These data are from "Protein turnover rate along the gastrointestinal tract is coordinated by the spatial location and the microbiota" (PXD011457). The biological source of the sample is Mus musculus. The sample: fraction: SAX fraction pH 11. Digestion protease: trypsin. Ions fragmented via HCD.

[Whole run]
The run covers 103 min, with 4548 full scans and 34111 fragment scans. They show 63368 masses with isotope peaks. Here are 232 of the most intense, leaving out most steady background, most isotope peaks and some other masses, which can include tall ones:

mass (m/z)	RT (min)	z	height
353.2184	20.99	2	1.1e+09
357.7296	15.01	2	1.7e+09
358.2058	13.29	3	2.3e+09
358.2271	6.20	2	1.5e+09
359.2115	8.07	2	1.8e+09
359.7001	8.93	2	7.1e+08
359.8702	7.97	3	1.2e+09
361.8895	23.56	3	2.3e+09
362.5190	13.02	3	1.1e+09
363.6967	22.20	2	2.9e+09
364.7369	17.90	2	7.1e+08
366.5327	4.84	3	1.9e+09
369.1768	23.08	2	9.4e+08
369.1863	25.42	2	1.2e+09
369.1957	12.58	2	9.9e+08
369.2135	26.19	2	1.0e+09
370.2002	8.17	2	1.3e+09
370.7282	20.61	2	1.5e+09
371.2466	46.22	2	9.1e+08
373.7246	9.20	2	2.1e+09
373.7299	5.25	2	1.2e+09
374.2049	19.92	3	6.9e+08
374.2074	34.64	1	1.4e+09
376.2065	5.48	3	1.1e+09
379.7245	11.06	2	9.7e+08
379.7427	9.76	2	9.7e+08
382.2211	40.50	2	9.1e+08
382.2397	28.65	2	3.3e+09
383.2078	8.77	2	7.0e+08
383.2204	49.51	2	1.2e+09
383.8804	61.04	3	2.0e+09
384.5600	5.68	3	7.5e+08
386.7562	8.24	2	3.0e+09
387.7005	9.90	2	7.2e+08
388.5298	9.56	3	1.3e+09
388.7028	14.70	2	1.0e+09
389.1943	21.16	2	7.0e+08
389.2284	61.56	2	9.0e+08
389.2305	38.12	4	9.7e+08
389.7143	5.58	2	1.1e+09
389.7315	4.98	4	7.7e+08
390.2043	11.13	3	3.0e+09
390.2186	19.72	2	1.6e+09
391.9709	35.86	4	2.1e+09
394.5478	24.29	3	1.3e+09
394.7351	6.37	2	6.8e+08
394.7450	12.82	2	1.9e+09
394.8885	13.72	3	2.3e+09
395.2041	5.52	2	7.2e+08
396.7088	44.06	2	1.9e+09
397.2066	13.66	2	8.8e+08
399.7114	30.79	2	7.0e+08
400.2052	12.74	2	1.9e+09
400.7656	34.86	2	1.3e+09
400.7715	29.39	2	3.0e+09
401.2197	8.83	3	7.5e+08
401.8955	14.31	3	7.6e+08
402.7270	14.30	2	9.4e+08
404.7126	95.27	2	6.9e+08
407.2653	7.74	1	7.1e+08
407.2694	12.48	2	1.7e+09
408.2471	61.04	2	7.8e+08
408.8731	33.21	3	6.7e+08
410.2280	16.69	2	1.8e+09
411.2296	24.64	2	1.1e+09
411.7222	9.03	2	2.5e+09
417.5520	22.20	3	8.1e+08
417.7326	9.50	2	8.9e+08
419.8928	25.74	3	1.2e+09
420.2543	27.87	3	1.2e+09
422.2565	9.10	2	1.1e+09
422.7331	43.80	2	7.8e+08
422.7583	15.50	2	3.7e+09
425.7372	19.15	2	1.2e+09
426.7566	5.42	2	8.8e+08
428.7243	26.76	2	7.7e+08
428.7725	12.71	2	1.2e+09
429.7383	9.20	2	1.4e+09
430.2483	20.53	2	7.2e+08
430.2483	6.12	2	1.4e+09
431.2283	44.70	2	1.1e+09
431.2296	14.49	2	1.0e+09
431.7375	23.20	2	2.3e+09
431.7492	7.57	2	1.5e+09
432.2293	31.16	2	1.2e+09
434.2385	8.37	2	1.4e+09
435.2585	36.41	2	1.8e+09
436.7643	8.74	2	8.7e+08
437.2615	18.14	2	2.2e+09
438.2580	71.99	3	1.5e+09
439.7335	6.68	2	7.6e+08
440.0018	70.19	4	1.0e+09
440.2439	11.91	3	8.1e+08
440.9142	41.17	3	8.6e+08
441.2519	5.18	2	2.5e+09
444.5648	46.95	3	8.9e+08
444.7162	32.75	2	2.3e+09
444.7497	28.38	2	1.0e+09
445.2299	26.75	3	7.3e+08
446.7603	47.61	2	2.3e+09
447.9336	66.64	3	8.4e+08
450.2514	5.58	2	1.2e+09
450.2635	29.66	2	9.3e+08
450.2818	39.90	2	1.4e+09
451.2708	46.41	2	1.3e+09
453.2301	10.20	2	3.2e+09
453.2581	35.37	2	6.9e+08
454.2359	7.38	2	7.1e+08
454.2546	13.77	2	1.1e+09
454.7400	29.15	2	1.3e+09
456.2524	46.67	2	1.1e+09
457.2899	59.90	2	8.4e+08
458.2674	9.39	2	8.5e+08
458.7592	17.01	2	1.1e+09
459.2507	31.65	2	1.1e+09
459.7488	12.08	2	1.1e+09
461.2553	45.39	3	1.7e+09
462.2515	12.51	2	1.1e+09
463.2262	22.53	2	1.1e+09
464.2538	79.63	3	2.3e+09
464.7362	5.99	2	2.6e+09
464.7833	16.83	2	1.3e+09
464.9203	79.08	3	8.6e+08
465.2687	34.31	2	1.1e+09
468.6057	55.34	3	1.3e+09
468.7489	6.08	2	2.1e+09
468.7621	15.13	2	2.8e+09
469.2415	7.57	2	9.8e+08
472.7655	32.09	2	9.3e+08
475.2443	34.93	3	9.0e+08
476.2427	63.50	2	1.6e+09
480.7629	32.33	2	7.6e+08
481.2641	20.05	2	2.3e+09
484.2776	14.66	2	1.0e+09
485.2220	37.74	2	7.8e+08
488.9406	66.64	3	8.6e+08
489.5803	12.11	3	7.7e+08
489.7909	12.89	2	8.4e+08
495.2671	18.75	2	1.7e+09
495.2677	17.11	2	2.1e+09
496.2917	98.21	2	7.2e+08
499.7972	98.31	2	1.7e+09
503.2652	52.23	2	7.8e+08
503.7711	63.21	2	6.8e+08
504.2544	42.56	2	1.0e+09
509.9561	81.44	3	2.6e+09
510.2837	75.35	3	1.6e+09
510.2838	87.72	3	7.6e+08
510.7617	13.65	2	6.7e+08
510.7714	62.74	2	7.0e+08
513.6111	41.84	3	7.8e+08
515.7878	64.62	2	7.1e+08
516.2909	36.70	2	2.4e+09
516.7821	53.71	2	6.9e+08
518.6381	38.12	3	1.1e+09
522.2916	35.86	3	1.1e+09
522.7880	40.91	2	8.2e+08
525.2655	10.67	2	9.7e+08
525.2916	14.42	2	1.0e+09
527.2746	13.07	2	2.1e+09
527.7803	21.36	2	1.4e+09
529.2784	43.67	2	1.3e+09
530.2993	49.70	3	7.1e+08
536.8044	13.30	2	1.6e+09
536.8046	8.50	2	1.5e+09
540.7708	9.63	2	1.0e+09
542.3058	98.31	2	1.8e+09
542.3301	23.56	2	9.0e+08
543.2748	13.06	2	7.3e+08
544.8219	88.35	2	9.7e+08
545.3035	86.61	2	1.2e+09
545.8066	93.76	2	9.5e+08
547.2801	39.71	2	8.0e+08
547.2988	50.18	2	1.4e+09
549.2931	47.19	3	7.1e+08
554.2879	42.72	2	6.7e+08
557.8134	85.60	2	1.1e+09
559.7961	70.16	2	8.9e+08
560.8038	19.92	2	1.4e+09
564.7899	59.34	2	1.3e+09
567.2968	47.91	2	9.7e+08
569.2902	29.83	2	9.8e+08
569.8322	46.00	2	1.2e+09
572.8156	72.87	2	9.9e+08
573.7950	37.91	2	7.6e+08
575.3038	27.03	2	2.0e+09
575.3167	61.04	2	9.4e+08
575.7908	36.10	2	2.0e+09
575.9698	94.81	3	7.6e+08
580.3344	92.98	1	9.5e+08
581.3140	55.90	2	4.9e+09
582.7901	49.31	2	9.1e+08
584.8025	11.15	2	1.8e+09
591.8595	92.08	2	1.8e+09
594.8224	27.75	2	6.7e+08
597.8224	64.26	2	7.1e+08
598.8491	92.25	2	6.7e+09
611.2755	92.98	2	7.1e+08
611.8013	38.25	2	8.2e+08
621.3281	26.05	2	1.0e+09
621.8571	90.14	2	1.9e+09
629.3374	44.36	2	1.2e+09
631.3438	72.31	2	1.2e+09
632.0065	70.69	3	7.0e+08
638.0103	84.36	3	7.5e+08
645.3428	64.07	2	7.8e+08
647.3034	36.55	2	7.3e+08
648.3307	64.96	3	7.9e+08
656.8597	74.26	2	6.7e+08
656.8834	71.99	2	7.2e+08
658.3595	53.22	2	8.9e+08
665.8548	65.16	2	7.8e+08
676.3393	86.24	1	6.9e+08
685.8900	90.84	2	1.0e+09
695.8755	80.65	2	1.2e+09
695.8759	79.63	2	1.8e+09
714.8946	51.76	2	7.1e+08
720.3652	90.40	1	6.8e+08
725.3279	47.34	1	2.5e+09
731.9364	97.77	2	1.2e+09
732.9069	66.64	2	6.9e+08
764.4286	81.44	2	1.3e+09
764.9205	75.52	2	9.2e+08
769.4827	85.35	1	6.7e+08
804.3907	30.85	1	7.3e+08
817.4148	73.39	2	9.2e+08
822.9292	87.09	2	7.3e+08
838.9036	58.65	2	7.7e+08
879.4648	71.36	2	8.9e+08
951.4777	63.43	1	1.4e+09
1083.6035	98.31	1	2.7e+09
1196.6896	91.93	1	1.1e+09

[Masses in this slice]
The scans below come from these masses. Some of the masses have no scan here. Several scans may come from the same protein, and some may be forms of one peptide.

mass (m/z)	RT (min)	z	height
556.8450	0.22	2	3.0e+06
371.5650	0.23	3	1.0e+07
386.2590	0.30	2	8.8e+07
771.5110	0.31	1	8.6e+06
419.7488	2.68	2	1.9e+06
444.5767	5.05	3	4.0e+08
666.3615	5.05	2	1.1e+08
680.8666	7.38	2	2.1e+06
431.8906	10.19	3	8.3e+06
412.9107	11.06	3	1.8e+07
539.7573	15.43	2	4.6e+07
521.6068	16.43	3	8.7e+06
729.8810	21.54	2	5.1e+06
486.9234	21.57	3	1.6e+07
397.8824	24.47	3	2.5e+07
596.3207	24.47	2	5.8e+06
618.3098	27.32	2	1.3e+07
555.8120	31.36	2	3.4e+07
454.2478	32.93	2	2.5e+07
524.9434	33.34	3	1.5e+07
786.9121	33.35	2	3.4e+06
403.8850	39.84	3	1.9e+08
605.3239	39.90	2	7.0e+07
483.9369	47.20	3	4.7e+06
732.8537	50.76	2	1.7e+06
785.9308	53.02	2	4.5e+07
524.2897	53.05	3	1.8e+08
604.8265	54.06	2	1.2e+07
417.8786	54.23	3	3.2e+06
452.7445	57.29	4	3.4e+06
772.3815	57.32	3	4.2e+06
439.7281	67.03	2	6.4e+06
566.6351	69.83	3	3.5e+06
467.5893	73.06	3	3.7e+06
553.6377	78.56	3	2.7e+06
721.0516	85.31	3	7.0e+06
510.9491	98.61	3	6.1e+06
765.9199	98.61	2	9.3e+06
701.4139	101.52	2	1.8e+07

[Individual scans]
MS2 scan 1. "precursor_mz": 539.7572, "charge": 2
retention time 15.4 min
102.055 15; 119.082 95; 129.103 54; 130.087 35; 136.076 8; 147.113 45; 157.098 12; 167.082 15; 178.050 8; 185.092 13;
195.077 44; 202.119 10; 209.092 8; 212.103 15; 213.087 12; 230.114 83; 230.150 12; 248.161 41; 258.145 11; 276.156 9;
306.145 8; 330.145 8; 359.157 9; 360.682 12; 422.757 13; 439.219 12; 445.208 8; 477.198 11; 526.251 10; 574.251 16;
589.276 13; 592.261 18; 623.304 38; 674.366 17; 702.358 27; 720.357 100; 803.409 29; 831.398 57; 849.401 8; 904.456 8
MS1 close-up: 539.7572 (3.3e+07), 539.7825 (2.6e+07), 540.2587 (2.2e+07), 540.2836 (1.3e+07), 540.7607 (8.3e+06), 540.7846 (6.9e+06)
Peak identities:
immonium E 102.055
y1-18 129.103
y1-17 130.087
immonium Y 136.076
y1 147.113
internal PS-28 157.098
internal PS-18 167.082
internal PS 185.092
a2 202.119
b2-18 212.103
b2-17 213.087
b2 230.114
y2-18 258.145
y2 276.156
b3 359.157
y6(2+) 360.682
y3 439.219
internal PPSY 445.208
internal PSYE 477.198
y4 526.251
internal PPSYE 574.251
y5 623.304
y6 720.357
y7 849.401
Assignment: TQEPPSYEK (99%)
Source protein: Interferon alpha-inducible protein 27-like protein 2B (Ifi27l2b, Q8VC49)

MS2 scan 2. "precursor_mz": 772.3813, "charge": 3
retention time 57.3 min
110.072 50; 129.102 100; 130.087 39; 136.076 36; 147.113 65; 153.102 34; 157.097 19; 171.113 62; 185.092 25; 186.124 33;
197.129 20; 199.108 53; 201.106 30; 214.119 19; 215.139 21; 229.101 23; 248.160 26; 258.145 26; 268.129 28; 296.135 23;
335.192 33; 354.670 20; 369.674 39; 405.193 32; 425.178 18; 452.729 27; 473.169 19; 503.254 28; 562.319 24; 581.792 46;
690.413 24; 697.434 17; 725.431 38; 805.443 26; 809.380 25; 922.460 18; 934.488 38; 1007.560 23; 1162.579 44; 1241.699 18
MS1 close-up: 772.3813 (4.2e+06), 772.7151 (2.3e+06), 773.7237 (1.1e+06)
Peak identities: no ion series assigned
Assignment: none found

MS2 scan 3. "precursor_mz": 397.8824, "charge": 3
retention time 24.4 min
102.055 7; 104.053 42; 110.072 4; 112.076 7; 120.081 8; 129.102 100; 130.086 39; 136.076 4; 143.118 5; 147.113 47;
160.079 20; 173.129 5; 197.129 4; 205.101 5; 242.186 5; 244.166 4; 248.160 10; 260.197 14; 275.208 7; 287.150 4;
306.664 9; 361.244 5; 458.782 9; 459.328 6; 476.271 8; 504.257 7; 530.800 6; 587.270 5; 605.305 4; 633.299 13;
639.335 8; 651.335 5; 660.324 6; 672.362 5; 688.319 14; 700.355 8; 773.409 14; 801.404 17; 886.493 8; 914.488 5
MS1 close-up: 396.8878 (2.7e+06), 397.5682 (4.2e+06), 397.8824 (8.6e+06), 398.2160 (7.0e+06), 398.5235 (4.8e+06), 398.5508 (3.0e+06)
Peak identities:
immonium M 104.053
y1-18 129.102
y1-17 130.086
y1 147.113
a2 205.101
y2-18 242.186
y2 260.197
y9(2+) 530.800
a6 660.324
y6-17 672.362
b6 688.319
Assignment: MTNRQGMLLK (90%)
Source protein: Structural maintenance of chromosomes protein 3 (Smc3, Q9CW03)

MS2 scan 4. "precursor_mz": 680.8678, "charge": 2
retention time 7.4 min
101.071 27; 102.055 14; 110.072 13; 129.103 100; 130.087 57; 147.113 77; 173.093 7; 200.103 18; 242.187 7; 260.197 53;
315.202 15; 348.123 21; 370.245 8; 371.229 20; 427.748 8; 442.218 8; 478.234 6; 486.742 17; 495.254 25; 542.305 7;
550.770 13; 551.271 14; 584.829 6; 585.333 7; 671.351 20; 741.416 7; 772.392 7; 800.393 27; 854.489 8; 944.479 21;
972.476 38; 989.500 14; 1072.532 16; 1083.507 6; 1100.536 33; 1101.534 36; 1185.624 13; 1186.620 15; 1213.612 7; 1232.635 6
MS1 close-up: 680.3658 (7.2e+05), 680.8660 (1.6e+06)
Peak identities:
immonium Q 101.071
immonium E 102.055
y1-18 129.103
y1-17 130.087
y1 147.113
internal TA 173.093
internal AQ 200.103
y2-18 242.187
y2 260.197
y3-18 370.245
y3-17 371.229
b7-18(2+) 442.218
b8-17(2+) 478.234
b8(2+) 486.742
b4 542.305
b9(2+) 550.770
b9(2+) 13C 551.271
b5 671.351
a6 772.392
b6 800.393
a8 944.479
b8 972.476
b9-17 1083.507
b9 1100.536
b9 13C 1101.534
y10-18 1185.624
y10-18 13C 1186.620
b10 1213.612
Assignment: RKQEEETAQLK with an M+1 precursor (99%)
Source protein: Isoform 3 of Rab GTPase-activating protein 1-like (Rabgap1l, A6H6A9-3) (or a close relative)

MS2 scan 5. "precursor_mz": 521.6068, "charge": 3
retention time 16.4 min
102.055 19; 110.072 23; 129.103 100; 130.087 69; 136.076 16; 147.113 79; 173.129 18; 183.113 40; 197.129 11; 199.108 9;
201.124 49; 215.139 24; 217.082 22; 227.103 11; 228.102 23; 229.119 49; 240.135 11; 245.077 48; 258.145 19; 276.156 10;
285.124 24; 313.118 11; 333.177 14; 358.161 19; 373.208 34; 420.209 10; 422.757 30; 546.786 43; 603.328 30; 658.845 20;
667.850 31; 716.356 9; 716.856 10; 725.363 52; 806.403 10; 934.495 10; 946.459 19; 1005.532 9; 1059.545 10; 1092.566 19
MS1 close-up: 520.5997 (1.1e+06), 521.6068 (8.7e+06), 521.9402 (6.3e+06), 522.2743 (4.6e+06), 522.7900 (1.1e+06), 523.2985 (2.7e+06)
Peak identities:
immonium E 102.055
y1-18 129.103
y1-17 130.087
y1 147.113
a2 201.124
internal DE-28 217.082
b2 229.119
internal DE 245.077
y2-18 258.145
y2 276.156
y3 333.177
b3 358.161
y4 420.209
y10(2+) 546.786
y11(2+) 603.328
y12-18(2+) 658.845
y12(2+) 667.850
y13-18(2+) 716.356
y13-17(2+) 716.856
y13(2+) 725.363
y7 806.403
y8 934.495
y9 1005.532
y10 1092.566
Assignment: LDELSAKRETSGEK (99%)
Source protein: Structural maintenance of chromosomes protein 3 (Smc3, Q9CW03)

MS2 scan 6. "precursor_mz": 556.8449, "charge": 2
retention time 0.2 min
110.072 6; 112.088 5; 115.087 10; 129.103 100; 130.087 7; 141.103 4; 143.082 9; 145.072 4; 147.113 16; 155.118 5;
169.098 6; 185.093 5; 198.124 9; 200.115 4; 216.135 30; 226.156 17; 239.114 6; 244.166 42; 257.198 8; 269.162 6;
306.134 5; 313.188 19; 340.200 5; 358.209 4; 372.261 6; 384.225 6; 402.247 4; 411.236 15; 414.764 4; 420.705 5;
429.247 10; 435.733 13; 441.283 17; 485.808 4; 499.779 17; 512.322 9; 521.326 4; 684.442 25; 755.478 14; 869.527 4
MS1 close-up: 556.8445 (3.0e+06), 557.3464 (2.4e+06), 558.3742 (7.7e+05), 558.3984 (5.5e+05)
Peak identities:
a2 115.087
y1-18 129.103
y1-17 130.087
b2 143.082
y1 147.113
y2-18 226.156
y2 244.166
internal PSK 313.188
b4-18 340.200
b4 358.209
y3 372.261
internal SKAP 384.225
b5-18 411.236
b5 429.247
internal PSKK 441.283
y9(2+) 485.808
y10-18(2+) 512.322
y10(2+) 521.326
y6 684.442
y7 755.478
b9 869.527
Assignment: AASKAPSKKPK (99%)
Source protein: Histone H1.0 (H1-0, P10922)

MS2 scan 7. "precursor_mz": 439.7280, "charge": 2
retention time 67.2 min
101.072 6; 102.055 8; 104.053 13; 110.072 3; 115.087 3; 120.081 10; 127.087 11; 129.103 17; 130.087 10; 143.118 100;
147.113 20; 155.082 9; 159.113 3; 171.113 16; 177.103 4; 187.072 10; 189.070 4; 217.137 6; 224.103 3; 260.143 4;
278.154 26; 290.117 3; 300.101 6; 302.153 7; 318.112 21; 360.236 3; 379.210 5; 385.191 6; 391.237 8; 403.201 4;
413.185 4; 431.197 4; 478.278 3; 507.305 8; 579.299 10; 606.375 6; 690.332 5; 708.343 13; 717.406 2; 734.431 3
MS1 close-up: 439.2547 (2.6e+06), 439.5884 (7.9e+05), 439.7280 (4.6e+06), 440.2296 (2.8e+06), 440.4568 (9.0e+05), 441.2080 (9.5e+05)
Peak identities:
immonium E 102.055
immonium M 104.053
y1-18 129.103
y1-17 130.087
a2 143.118
y1 147.113
b2 171.113
internal EG 187.072
internal GM 189.070
y2-18 260.143
y2 278.154
internal EGM-18 300.101
internal GMI 302.153
internal EGM 318.112
y3 391.237
internal LEGM 431.197
y5 579.299
y6-18 690.332
y6 708.343
Assignment: GLEGMIMK (99%)
Source protein: Phospholipase D1 (Pld1, Q9Z280)
Likely co-fragmented peptide: GPLQSVQVFGRK [z=3] - b2 155.082, y3 360.236, y4 507.305, y5 606.375, y6 734.431

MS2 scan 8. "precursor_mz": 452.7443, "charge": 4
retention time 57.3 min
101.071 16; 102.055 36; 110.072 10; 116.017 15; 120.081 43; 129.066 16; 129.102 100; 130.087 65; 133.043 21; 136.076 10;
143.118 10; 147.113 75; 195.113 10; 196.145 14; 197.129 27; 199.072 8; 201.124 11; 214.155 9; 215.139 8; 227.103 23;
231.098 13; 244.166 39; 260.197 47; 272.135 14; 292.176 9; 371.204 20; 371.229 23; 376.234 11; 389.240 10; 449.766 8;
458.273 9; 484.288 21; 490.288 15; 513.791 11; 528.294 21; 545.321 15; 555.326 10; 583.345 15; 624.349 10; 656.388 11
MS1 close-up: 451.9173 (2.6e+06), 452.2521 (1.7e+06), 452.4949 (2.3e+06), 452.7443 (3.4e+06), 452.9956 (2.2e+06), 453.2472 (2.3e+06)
Peak identities:
a1 101.071
immonium E 102.055
immonium F 120.081
y1-18 129.102
y1-17 130.087
immonium C(cam) 133.043
y1 147.113
a2 214.155
internal TE 231.098
y2 260.197
b3-18 371.204
y3-18 371.229
y3 389.240
b7(2+) 458.273
y4 490.288
b8-17(2+) 513.791
b4-17 528.294
b4 545.321
b5-17 656.388
Assignment: QLFRKLEQC[+57.0215]NTELK with an M+1 precursor (90%)
Source protein: Structural maintenance of chromosomes protein 3 (Smc3, Q9CW03)

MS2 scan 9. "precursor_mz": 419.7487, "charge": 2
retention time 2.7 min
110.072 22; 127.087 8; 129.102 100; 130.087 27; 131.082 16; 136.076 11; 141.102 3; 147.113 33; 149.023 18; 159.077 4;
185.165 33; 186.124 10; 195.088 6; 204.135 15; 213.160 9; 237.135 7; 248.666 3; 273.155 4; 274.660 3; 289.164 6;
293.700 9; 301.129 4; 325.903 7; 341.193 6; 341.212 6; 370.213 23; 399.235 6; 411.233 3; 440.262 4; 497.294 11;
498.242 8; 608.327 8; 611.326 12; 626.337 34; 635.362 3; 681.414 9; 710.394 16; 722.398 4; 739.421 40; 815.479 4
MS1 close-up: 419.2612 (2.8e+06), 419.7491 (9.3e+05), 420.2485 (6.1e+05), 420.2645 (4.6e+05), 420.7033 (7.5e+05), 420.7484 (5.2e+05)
Peak identities:
immonium H 110.072
y1-18 129.102
y1-17 130.087
y1 147.113
a2 185.165
y2-18 186.124
internal HG 195.088
y2 204.135
b2 213.160
y3 341.193
y6(2+) 370.213
internal LER 399.235
precursor-17(2+) 411.233
y4 497.294
y5-18 608.327
y5 626.337
b5 635.362
y6-17 722.398
y6 739.421
Assignment: VLERHGK (99%)
Source protein: Vesicle-associated membrane protein 5 (Vamp5, Q9Z2P8)

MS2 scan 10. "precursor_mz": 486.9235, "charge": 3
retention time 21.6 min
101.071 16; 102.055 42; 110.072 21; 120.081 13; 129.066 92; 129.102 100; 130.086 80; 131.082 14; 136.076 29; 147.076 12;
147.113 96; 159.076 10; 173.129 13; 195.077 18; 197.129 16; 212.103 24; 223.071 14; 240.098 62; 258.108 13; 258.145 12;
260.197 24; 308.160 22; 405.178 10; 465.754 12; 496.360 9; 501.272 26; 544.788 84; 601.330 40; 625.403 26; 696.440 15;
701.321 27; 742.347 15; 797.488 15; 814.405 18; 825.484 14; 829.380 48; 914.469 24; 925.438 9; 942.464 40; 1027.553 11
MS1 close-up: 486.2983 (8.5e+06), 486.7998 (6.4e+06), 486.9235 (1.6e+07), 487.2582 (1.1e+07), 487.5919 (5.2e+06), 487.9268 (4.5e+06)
Peak identities:
immonium Q 101.071
a1 102.055
y1-18 129.102
y1-17 130.086
internal SA-28 131.082
y1 147.113
internal SA 159.076
b2-18 240.098
b2 258.108
y2 260.197
y7(2+) 465.754
y8(2+) 501.272
y9(2+) 544.788
y10(2+) 601.330
b7 814.405
a8 914.469
b8-17 925.438
b8 942.464
Assignment: EQLSAERQEQIK (99%)
Source protein: Structural maintenance of chromosomes protein 3 (Smc3, Q9CW03)
Likely co-fragmented peptide: RIILEAEK [z=2] - b4 496.360, b5 625.403, b6 696.440, b7 825.484

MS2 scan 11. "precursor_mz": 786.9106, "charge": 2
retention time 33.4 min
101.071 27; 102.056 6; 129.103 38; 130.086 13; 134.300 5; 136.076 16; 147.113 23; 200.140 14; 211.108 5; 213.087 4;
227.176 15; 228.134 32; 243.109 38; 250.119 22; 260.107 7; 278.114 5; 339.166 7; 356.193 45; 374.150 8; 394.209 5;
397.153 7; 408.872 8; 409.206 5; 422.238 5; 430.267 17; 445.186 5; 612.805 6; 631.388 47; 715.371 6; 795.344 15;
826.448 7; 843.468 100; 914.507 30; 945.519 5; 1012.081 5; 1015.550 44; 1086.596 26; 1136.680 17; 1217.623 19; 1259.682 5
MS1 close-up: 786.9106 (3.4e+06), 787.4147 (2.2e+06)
Peak identities:
immonium Q 101.071
y1-18 129.103
y1-17 130.086
y1 147.113
a2 200.140
b2-17 211.108
internal PD 213.087
b2 228.134
internal NQ 243.109
internal QM 260.107
b3-17 339.166
b3 356.193
internal NQM 374.150
y7(2+) 422.238
internal NQMA 445.186
y5 631.388
y7-17 826.448
y7 843.468
y8 914.507
y9 1015.550
y10 1086.596
y11 1217.623
Assignment: INQMATAPDSQRLK (99%)
Source protein: Structural maintenance of chromosomes protein 3 (Smc3, Q9CW03)

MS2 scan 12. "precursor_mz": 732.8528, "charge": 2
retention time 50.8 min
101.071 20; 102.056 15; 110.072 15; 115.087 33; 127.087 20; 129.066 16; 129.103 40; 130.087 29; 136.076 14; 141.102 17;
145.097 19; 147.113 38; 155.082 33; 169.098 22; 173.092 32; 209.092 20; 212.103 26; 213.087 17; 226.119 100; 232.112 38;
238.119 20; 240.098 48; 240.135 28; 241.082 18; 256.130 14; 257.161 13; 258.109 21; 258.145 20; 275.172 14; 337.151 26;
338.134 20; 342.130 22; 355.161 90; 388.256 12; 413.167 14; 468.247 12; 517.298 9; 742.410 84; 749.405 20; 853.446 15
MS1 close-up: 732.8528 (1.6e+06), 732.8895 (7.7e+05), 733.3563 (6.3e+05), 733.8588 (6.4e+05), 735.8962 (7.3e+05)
Peak identities:
immonium Q 101.071
immonium E 102.056
y1-18 129.103
y1-17 130.087
y1 147.113
a2 212.103
b2 240.098
y2-18 257.161
y2-17 258.145
y2 275.172
internal QEP-18 337.151
internal QEP 355.161
y3 388.256
internal PQEL 468.247
y4 517.298
y6 742.410
y7-18 853.446
Assignment: [-17.0265]-QQEPQEPQELQK (98%)
Source protein: Interferon alpha-inducible protein 27-like protein 2B (Ifi27l2b, Q8VC49)

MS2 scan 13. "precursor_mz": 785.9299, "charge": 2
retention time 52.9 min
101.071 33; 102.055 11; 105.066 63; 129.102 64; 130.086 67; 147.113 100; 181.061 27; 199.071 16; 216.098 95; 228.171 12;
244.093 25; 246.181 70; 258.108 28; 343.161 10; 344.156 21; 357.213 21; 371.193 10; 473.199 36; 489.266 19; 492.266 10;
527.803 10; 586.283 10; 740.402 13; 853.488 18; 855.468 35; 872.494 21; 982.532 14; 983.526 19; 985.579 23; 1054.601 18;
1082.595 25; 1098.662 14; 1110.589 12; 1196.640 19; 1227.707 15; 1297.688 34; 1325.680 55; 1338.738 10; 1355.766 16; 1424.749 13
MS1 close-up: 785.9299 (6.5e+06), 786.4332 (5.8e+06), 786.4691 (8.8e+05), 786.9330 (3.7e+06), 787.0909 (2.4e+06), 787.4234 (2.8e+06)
Peak identities:
immonium Q 101.071
immonium E 102.055
y1-18 129.102
y1-17 130.086
y1 147.113
b2-17 199.071
b2 216.098
y2-18 228.171
internal NE 244.093
y2 246.181
internal QE 258.108
internal VNE 343.161
b3 344.156
y3-18 357.213
internal QEI 371.193
b4 473.199
y4 489.266
b8(2+) 492.266
b5 586.283
b7 855.468
y7 872.494
b8 983.526
y8 985.579
a9 1054.601
b9 1082.595
y9 1098.662
b10 1196.640
y10 1227.707
a11 1297.688
b11 1325.680
y11-17 1338.738
y11 1355.766
b12 1424.749
Assignment: SQQEILRQVNEVK (99%)
Source protein: Protein ERGIC-53 (Lman1, Q9D0F3)

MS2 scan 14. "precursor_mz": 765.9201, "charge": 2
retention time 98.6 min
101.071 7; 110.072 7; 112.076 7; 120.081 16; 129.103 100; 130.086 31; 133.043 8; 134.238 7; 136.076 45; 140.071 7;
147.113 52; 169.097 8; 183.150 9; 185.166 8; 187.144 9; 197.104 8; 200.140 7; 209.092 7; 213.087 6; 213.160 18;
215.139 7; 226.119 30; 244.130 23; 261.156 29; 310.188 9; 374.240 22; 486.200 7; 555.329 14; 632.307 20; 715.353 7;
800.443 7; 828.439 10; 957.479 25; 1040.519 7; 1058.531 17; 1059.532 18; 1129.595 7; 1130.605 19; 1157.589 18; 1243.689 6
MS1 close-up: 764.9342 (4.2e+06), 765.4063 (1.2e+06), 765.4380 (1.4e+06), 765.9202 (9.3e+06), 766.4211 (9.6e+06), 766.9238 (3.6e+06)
Peak identities:
y1-18 129.103
y1-17 130.086
immonium C(cam) 133.043
y1 147.113
internal LV-28 185.166
b2-17 197.104
internal LV 213.160
y2-17 244.130
y2 261.156
b3-17 310.188
y3 374.240
b5 555.329
b6 715.353
a7 800.443
b7 828.439
b8 957.479
b9-18 1040.519
b9 1058.531
b9 13C 1059.532
b10 1157.589
Assignment: GRLVEC[+57.0215]LETVLNK (99%)
Source protein: AP-2 complex subunit alpha-1 (Ap2a1, P17426)

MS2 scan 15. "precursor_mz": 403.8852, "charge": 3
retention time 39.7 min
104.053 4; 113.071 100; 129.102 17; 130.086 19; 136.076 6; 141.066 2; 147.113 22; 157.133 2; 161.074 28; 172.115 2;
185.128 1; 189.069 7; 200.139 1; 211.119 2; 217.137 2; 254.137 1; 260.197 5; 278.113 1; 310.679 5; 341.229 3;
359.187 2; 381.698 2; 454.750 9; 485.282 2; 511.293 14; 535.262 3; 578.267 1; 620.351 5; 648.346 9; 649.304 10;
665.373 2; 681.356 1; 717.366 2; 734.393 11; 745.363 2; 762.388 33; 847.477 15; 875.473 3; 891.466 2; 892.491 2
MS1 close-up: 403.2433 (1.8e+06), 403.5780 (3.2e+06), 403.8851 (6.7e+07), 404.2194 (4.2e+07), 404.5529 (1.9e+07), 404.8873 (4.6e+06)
Peak identities:
immonium M 104.053
y1-18 129.102
y1-17 130.086
immonium Y 136.076
y1 147.113
a2 161.074
b2 189.069
y2 260.197
internal LAR 341.229
y8(2+) 454.750
y9(2+) 511.293
y6 681.356
y8-17 891.466
Assignment: GMLARGSYNIK (99%)
Source protein: Rho GDP-dissociation inhibitor 1 (Arhgdia, Q99PT1)

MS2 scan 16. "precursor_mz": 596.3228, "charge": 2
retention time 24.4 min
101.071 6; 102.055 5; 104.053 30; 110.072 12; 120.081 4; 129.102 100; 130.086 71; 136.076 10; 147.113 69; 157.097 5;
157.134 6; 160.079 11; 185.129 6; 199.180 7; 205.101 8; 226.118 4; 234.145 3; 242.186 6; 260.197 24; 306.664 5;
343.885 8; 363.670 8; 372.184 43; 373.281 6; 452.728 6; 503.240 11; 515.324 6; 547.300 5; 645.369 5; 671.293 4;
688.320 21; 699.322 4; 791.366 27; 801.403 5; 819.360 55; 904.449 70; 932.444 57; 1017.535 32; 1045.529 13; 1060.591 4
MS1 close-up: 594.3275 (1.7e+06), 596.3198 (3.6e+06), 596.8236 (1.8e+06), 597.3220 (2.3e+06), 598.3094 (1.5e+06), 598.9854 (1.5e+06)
Same neutral mass as scan 3, in a different charge state and at about the same time. Recurring here: scan 3's b6, y1 and y2.
Peak identities:
immonium Q 101.071
immonium M 104.053
y1-18 129.102
y1-17 130.086
y1 147.113
a2 205.101
y2-18 242.186
y2 260.197
y3 373.281
b4 503.240
b6-17 671.293
b6 688.320
a7 791.366
b7 819.360
a8 904.449
b8 932.444
a9 1017.535
b9 1045.529
y9 1060.591
Assignment: MTNRQGMLLK (99%)
Source protein: Structural maintenance of chromosomes protein 3 (Smc3, Q9CW03)

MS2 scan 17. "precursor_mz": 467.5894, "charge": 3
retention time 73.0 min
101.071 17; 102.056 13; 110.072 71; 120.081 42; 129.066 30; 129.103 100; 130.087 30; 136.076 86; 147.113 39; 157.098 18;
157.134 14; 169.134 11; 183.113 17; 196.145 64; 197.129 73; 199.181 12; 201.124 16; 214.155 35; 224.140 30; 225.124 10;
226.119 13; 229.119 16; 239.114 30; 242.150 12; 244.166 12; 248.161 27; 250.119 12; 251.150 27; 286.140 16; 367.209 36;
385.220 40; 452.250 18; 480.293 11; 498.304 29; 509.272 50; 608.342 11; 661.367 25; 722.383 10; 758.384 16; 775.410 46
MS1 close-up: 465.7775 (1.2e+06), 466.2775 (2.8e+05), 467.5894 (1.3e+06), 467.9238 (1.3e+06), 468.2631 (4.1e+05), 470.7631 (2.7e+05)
Peak identities:
a1 101.071
immonium H 110.072
y1-18 129.103
y1-17 130.087
immonium Y 136.076
y1 147.113
internal GV 157.098
internal LD-28 201.124
a2 214.155
b2-18 224.140
b2-17 225.124
internal LD 229.119
internal HT 239.114
b2 242.150
y2 248.161
internal LH 251.150
internal LDG 286.140
y3-18 367.209
y3 385.220
b4-18 452.250
y4-18 480.293
y4 498.304
b5-18 509.272
b6-18 608.342
y5 661.367
b7-18 722.383
y6-17 758.384
y6 775.410
Assignment: QILDGVNYLHTK (99%)
Source protein: Death-associated protein kinase 2 (Dapk2, Q8VDF3)

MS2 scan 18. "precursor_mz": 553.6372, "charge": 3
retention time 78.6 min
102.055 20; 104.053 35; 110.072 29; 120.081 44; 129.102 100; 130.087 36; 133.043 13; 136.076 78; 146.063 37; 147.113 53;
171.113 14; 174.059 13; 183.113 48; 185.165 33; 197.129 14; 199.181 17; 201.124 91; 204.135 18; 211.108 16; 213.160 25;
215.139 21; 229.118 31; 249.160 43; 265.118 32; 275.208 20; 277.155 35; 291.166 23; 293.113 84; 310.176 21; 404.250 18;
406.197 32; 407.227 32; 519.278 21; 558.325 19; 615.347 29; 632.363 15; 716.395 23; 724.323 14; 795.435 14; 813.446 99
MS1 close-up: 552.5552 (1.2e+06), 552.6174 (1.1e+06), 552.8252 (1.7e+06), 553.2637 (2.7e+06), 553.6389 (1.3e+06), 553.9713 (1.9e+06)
Peak identities:
a1 102.055
y1-18 129.102
y1-17 130.087
immonium Y 136.076
y1 147.113
internal VL-28 185.165
a2 201.124
b2-18 211.108
internal VL 213.160
b2 229.118
internal LY-28 249.160
internal YE-28 265.118
y2 275.208
internal LY 277.155
internal YE 293.113
b3-18 310.176
y3 404.250
internal LYE 406.197
y8(2+) 407.227
internal LYEI 519.278
y5 558.325
y6 615.347
y7 716.395
y8-18 795.435
y8 813.446
Assignment: EVVLYEIPTGPGEKK (99%)
Source protein: Valine--tRNA ligase, mitochondrial (Vars2, Q3U2A8)

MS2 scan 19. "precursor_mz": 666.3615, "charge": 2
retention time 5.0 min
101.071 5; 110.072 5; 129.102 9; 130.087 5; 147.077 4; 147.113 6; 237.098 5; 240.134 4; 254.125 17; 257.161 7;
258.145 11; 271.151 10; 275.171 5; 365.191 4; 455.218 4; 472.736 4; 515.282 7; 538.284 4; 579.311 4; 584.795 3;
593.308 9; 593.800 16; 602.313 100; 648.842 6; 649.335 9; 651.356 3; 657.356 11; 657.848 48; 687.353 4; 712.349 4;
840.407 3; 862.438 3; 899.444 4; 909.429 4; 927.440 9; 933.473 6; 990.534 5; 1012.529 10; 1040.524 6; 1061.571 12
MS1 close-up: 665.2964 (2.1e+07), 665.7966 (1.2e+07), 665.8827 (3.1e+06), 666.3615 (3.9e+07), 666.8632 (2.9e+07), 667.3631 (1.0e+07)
Peak identities:
immonium Q 101.071
y1-18 129.102
y1-17 130.087
y1 147.113
b2-17 254.125
y2-18 257.161
y2-17 258.145
b2 271.151
y2 275.171
b7(2+) 365.191
b9(2+) 472.736
b11-17(2+) 584.795
b11(2+) 593.308
precursor-18(2+) 657.356
precursor-17(2+) 657.848
b7-17 712.349
b8-17 840.407
b9-17 927.440
y9 990.534
b10-17 1040.524
y10 1061.571
Assignment: NRAGSSRQSIQK (99%)
Source protein: Histone H1.0 (H1-0, P10922)

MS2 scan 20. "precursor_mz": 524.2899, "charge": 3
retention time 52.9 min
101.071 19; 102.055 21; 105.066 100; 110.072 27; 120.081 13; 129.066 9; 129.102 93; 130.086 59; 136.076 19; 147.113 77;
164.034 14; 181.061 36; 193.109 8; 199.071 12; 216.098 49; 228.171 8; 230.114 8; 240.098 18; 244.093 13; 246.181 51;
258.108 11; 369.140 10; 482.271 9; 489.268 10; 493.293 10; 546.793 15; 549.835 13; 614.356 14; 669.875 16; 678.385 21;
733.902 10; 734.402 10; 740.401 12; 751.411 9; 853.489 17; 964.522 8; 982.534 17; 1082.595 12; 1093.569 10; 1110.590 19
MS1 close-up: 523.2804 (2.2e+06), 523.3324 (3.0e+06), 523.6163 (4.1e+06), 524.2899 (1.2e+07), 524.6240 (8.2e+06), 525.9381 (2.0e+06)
The same neutral mass as scan 13, in a different charge state and at about the same time. Shared peaks include that scan's b2, b9, y1, y2 and y4.
Peak identities:
immonium Q 101.071
immonium E 102.055
y1-18 129.102
y1-17 130.086
y1 147.113
b2-17 199.071
b2 216.098
y2-18 228.171
y2 246.181
y4 489.268
y8(2+) 493.293
y9(2+) 549.835
y10(2+) 614.356
y11-17(2+) 669.875
y11(2+) 678.385
y12-17(2+) 733.902
y12-17(2+) 13C 734.402
b9 1082.595
Assignment: SQQEILRQVNEVK (99%)
Source protein: Protein ERGIC-53 (Lman1, Q9D0F3)

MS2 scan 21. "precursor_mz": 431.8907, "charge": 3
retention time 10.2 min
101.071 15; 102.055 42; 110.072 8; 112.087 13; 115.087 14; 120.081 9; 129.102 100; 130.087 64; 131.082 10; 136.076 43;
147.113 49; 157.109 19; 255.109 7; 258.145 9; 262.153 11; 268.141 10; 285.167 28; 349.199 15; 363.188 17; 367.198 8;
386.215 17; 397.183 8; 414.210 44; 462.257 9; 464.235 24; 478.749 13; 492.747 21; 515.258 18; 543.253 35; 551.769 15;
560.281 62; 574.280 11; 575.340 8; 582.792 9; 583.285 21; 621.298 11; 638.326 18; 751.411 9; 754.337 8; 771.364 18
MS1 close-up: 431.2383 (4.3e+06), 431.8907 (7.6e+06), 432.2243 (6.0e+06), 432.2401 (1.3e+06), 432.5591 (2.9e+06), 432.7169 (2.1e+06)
Peak identities:
immonium Q 101.071
immonium E 102.055
immonium R-17 112.087
y1-18 129.102
y1-17 130.087
immonium Y 136.076
y1 147.113
y4(2+) 262.153
b2-17 268.141
b2 285.167
y3 367.198
a3 386.215
b3-17 397.183
b3 414.210
b7(2+) 464.235
b8(2+) 492.747
a4 515.258
b4 543.253
y9-18(2+) 560.281
b9(2+) 574.280
y5-17 621.298
y5 638.326
y6 751.411
b6-17 754.337
b6 771.364
Assignment: RQEELDRGYK (99%)
Source protein: Structural maintenance of chromosomes protein 3 (Smc3, Q9CW03)

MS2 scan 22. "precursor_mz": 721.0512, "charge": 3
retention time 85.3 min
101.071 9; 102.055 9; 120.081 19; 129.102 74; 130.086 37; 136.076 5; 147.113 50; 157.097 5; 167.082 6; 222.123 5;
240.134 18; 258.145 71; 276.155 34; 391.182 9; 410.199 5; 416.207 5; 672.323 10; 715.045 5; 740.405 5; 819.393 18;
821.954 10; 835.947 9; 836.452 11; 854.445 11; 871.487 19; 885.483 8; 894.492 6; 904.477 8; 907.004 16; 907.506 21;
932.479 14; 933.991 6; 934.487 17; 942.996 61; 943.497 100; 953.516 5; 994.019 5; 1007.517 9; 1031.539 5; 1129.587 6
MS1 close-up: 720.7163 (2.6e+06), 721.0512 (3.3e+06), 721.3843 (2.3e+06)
Peak identities:
a1 101.071
immonium E 102.055
immonium F 120.081
y1-18 129.102
y1-17 130.086
y1 147.113
y2-18 258.145
y2 276.155
y3 391.182
b7(2+) 410.199
b3 416.207
b6 672.323
precursor-17(3+) 715.045
b7 819.393
b16(2+) 835.947
b16(2+) 13C 836.452
b17(2+) 885.483
a8 904.477
b8 932.479
b18-18(2+) 933.991
b18-17(2+) 934.487
b18(2+) 942.996
b18(2+) 13C 943.497
b19(2+) 1007.517
b9 1031.539
y11 1129.587
Assignment: QMRQGAFLVNAARGGLVDEK with an M+1 precursor (90%)
Source protein: C-terminal-binding protein 2 (Ctbp2, P56546)

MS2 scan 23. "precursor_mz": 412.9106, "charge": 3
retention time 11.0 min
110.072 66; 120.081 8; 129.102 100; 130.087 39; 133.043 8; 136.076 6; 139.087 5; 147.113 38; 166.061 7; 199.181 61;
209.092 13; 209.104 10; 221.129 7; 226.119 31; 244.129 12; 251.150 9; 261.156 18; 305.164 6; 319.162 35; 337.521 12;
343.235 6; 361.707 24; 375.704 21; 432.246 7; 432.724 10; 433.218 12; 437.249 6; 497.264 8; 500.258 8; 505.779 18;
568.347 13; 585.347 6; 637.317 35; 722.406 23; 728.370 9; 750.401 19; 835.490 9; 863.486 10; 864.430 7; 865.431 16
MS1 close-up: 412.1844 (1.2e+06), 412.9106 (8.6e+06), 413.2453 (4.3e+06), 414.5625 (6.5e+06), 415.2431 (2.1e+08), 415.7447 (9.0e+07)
Peak identities:
immonium H 110.072
y1-18 129.102
y1-17 130.087
y1 147.113
a2 199.181
y2-17 244.129
y2 261.156
y9(3+) 337.521
b8(2+) 432.246
y8(2+) 437.249
y9-17(2+) 497.264
y9(2+) 505.779
a8 835.490
b8 863.486
Assignment: LIHARGTNLNK (99%)
Source protein: Plexin-B2 (Plxnb2, B2RXS4)

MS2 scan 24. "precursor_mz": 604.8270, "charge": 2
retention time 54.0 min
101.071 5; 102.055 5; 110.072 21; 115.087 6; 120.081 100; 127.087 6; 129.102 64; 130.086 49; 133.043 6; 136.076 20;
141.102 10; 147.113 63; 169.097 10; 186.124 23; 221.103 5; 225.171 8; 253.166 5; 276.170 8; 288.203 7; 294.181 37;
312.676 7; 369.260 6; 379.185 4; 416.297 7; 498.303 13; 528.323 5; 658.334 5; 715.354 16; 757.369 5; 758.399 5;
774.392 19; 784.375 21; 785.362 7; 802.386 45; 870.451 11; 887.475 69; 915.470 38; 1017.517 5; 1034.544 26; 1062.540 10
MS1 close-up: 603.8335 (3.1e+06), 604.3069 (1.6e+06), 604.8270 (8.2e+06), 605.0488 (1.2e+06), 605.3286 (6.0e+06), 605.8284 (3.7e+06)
Peak identities:
immonium E 102.055
immonium F 120.081
y1-18 129.102
y1-17 130.086
immonium C(cam) 133.043
y1 147.113
b2-17 253.166
y2-18 276.170
y2 294.181
b3 369.260
b4 498.303
b5 658.334
b6 715.354
a7 774.392
b7-18 784.375
b7-17 785.362
b7 802.386
a8 887.475
b8 915.470
a9 1034.544
b9 1062.540
Assignment: RLVEC[+57.0215]GSLFK (99%)
Source protein: Plexin-B2 (Plxnb2, B2RXS4)

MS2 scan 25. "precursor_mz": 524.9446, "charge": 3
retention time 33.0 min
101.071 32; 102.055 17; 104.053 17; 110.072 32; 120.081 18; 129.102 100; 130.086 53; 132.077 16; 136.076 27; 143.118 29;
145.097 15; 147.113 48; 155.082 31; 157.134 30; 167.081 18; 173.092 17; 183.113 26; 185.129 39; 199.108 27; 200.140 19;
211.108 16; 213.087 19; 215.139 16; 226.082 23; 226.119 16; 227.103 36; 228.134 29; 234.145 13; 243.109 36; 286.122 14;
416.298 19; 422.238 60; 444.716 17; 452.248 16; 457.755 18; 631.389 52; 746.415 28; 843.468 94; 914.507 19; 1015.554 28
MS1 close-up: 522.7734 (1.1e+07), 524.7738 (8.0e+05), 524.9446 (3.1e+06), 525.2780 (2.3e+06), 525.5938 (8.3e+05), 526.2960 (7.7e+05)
The same neutral mass as scan 11, at another charge and at about the same time. The peaks in common include that scan's b2, y1, y5, y7, y7(2+), y8 and y9.
Peak identities:
immonium Q 101.071
immonium M 104.053
y1-18 129.102
y1-17 130.086
internal AT-28 145.097
y1 147.113
internal AT-18 155.082
internal AT 173.092
a2 200.140
b2-17 211.108
internal PD 213.087
b2 228.134
internal NQ 243.109
y3 416.298
y7(2+) 422.238
y8(2+) 457.755
y5 631.389
y6 746.415
y7 843.468
y8 914.507
y9 1015.554
Assignment: INQMATAPDSQRLK (99%)
Source protein: Structural maintenance of chromosomes protein 3 (Smc3, Q9CW03)

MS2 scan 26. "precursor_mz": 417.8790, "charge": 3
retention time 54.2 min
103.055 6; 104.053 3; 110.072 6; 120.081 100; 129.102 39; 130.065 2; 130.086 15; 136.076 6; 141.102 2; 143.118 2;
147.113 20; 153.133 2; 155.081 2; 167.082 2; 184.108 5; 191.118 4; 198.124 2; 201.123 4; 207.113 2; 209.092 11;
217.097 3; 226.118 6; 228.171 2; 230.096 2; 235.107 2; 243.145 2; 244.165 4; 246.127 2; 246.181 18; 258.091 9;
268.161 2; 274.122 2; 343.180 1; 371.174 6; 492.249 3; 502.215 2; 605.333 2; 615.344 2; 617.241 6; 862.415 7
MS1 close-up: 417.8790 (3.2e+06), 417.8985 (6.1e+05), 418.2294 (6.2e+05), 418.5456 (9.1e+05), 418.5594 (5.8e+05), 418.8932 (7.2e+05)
Peak identities:
immonium M 104.053
immonium F 120.081
y1-18 129.102
y1-17 130.086
y1 147.113
y2-18 228.171
internal PC[+57.0215]-28 230.096
internal NK 243.145
internal C[+57.0215]I-28 246.127
y2 246.181
internal PC[+57.0215] 258.091
internal C[+57.0215]I 274.122
internal PC[+57.0215]I 371.174
y4 492.249
internal PC[+57.0215]IM 502.215
y5 605.333
internal PC[+57.0215]IMD 617.241
y7 862.415
Assignment: FNKPC[+57.0215]IMDVK (99%)
Source protein: Inositol polyphosphate multikinase (Ipmk, Q7TT16)

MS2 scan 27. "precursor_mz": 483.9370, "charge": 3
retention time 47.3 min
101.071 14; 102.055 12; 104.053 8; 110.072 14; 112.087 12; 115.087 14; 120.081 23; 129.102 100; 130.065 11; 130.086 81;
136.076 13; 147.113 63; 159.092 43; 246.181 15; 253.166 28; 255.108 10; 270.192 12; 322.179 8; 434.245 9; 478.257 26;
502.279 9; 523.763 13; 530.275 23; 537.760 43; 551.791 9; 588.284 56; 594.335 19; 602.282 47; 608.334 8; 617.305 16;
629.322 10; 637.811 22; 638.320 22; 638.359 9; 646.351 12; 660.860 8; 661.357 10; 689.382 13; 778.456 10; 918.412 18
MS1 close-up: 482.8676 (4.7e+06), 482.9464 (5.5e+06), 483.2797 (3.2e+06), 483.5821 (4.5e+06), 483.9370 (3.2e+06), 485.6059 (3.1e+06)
Peak identities:
immonium R-17 112.087
immonium F 120.081
y1-18 129.102
y1-17 130.086
y1 147.113
b9(2+) 478.257
b10(2+) 551.791
b11(2+) 608.334
y12(2+) 689.382
y7 778.456
Assignment: ANDRTLAGRFLSK with an M+1 precursor (99%)
Source protein: Inositol polyphosphate multikinase (Ipmk, Q7TT16)

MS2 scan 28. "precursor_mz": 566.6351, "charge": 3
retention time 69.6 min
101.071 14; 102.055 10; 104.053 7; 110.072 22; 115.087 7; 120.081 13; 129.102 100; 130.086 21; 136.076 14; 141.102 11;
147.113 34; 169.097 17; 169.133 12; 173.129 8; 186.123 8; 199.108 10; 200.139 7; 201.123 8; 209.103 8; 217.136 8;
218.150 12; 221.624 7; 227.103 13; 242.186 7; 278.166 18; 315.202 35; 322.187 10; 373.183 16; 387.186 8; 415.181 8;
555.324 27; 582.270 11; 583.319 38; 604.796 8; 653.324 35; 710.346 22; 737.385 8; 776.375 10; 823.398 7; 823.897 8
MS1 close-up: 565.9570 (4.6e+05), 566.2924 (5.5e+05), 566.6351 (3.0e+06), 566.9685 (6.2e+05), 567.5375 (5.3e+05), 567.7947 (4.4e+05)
Peak identities: no ion series assigned
Assignment: no reliable match

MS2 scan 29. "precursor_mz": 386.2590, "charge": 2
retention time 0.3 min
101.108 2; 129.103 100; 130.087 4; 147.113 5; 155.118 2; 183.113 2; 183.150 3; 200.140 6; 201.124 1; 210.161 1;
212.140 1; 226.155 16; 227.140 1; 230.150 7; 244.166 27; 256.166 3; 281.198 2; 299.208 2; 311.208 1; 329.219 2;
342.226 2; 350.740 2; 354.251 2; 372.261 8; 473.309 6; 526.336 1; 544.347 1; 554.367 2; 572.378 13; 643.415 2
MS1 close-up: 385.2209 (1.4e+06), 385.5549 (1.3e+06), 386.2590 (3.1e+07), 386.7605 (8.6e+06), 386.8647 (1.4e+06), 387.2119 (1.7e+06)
Peak identities:
immonium K 101.108
y1-18 129.103
y1-17 130.087
y1 147.113
b2-17 183.113
b2 200.140
y2-18 226.155
y2-17 227.140
y2 244.166
b5-17(2+) 256.166
b3-18 281.198
b3 299.208
internal KVT-18 311.208
internal KVT 329.219
y6-17(2+) 342.226
y6(2+) 350.740
y3-18 354.251
y3 372.261
y4 473.309
y5-18 554.367
y5 572.378
Assignment: AKVTKPK (90%)

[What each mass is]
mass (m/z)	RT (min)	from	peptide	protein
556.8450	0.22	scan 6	AASKAPSKKPK	H1-0
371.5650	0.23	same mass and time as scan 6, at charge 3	AASKAPSKKPK	H1-0
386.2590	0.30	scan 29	AKVTKPK	-
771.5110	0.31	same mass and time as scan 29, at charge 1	AKVTKPK	-
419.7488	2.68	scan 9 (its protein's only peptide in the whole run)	VLERHGK	Vamp5 (rests on one peptide)
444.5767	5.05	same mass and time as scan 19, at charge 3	NRAGSSRQSIQK	H1-0
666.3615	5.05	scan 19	NRAGSSRQSIQK	H1-0
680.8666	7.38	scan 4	RKQEEETAQLK with an M+1 precursor	Rabgap1l (or a close relative)
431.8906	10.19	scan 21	RQEELDRGYK	Smc3
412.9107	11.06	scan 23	LIHARGTNLNK	Plxnb2
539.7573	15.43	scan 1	TQEPPSYEK	Ifi27l2b
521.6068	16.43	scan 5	LDELSAKRETSGEK	Smc3
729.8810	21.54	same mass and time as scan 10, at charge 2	EQLSAERQEQIK	Smc3
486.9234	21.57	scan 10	EQLSAERQEQIK	Smc3
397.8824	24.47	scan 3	MTNRQGMLLK	Smc3
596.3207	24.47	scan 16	MTNRQGMLLK	Smc3
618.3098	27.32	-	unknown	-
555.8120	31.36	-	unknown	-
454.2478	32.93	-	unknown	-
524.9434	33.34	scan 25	INQMATAPDSQRLK	Smc3
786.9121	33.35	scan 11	INQMATAPDSQRLK	Smc3
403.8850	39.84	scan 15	GMLARGSYNIK	Arhgdia
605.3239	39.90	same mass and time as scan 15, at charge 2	GMLARGSYNIK	Arhgdia
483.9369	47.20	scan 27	ANDRTLAGRFLSK with an M+1 precursor	Ipmk
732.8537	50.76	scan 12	[-17.0265]-QQEPQEPQELQK	Ifi27l2b
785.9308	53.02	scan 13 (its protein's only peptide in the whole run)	SQQEILRQVNEVK	Lman1 (rests on one peptide)
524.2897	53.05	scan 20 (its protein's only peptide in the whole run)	SQQEILRQVNEVK	Lman1 (rests on one peptide)
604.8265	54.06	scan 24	RLVEC[+57.0215]GSLFK	Plxnb2
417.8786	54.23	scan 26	FNKPC[+57.0215]IMDVK	Ipmk
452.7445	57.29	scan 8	QLFRKLEQC[+57.0215]NTELK with an M+1 precursor	Smc3
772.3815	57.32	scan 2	unknown	-
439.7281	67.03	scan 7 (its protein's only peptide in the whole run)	GLEGMIMK	Pld1 (rests on one peptide)
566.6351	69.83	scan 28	unknown	-
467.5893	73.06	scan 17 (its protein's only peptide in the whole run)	QILDGVNYLHTK	Dapk2 (rests on one peptide)
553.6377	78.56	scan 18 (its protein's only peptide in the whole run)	EVVLYEIPTGPGEKK	Vars2 (rests on one peptide)
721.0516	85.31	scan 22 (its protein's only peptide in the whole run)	QMRQGAFLVNAARGGLVDEK with an M+1 precursor	Ctbp2 (rests on one peptide)
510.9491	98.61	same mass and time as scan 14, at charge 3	GRLVEC[+57.0215]LETVLNK	Ap2a1
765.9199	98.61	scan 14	GRLVEC[+57.0215]LETVLNK	Ap2a1
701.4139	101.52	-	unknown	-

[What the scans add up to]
- Scans 1 and 12: 2 peptides of Interferon alpha-inducible protein 27-like protein 2B (Ifi27l2b, Q8VC49). These scans cover residues 248-259 and 275-283 of its 283 residues.
- Scans 3, 5, 8, 10, 11, 16, 21 and 25: 6 peptides of Structural maintenance of chromosomes protein 3 (Smc3, Q9CW03). These scans cover residues 144-157, 239-252, 289-300, 925-934, 964-977 and 1003-1012 of its 1217 residues.
- Scans 6 and 19: 2 peptides of Histone H1.0 (H1-0, P10922). These scans cover residues 41-52 and 129-139 of its 194 residues.
- Scans 23 and 24: 2 peptides of Plexin-B2 (Plxnb2, B2RXS4). These scans cover residues 108-117 and 1115-1125 of its 1842 residues.
- Scans 26 and 27: 2 peptides of Inositol polyphosphate multikinase (Ipmk, Q7TT16). These scans cover residues 120-129 and 251-263 of its 396 residues.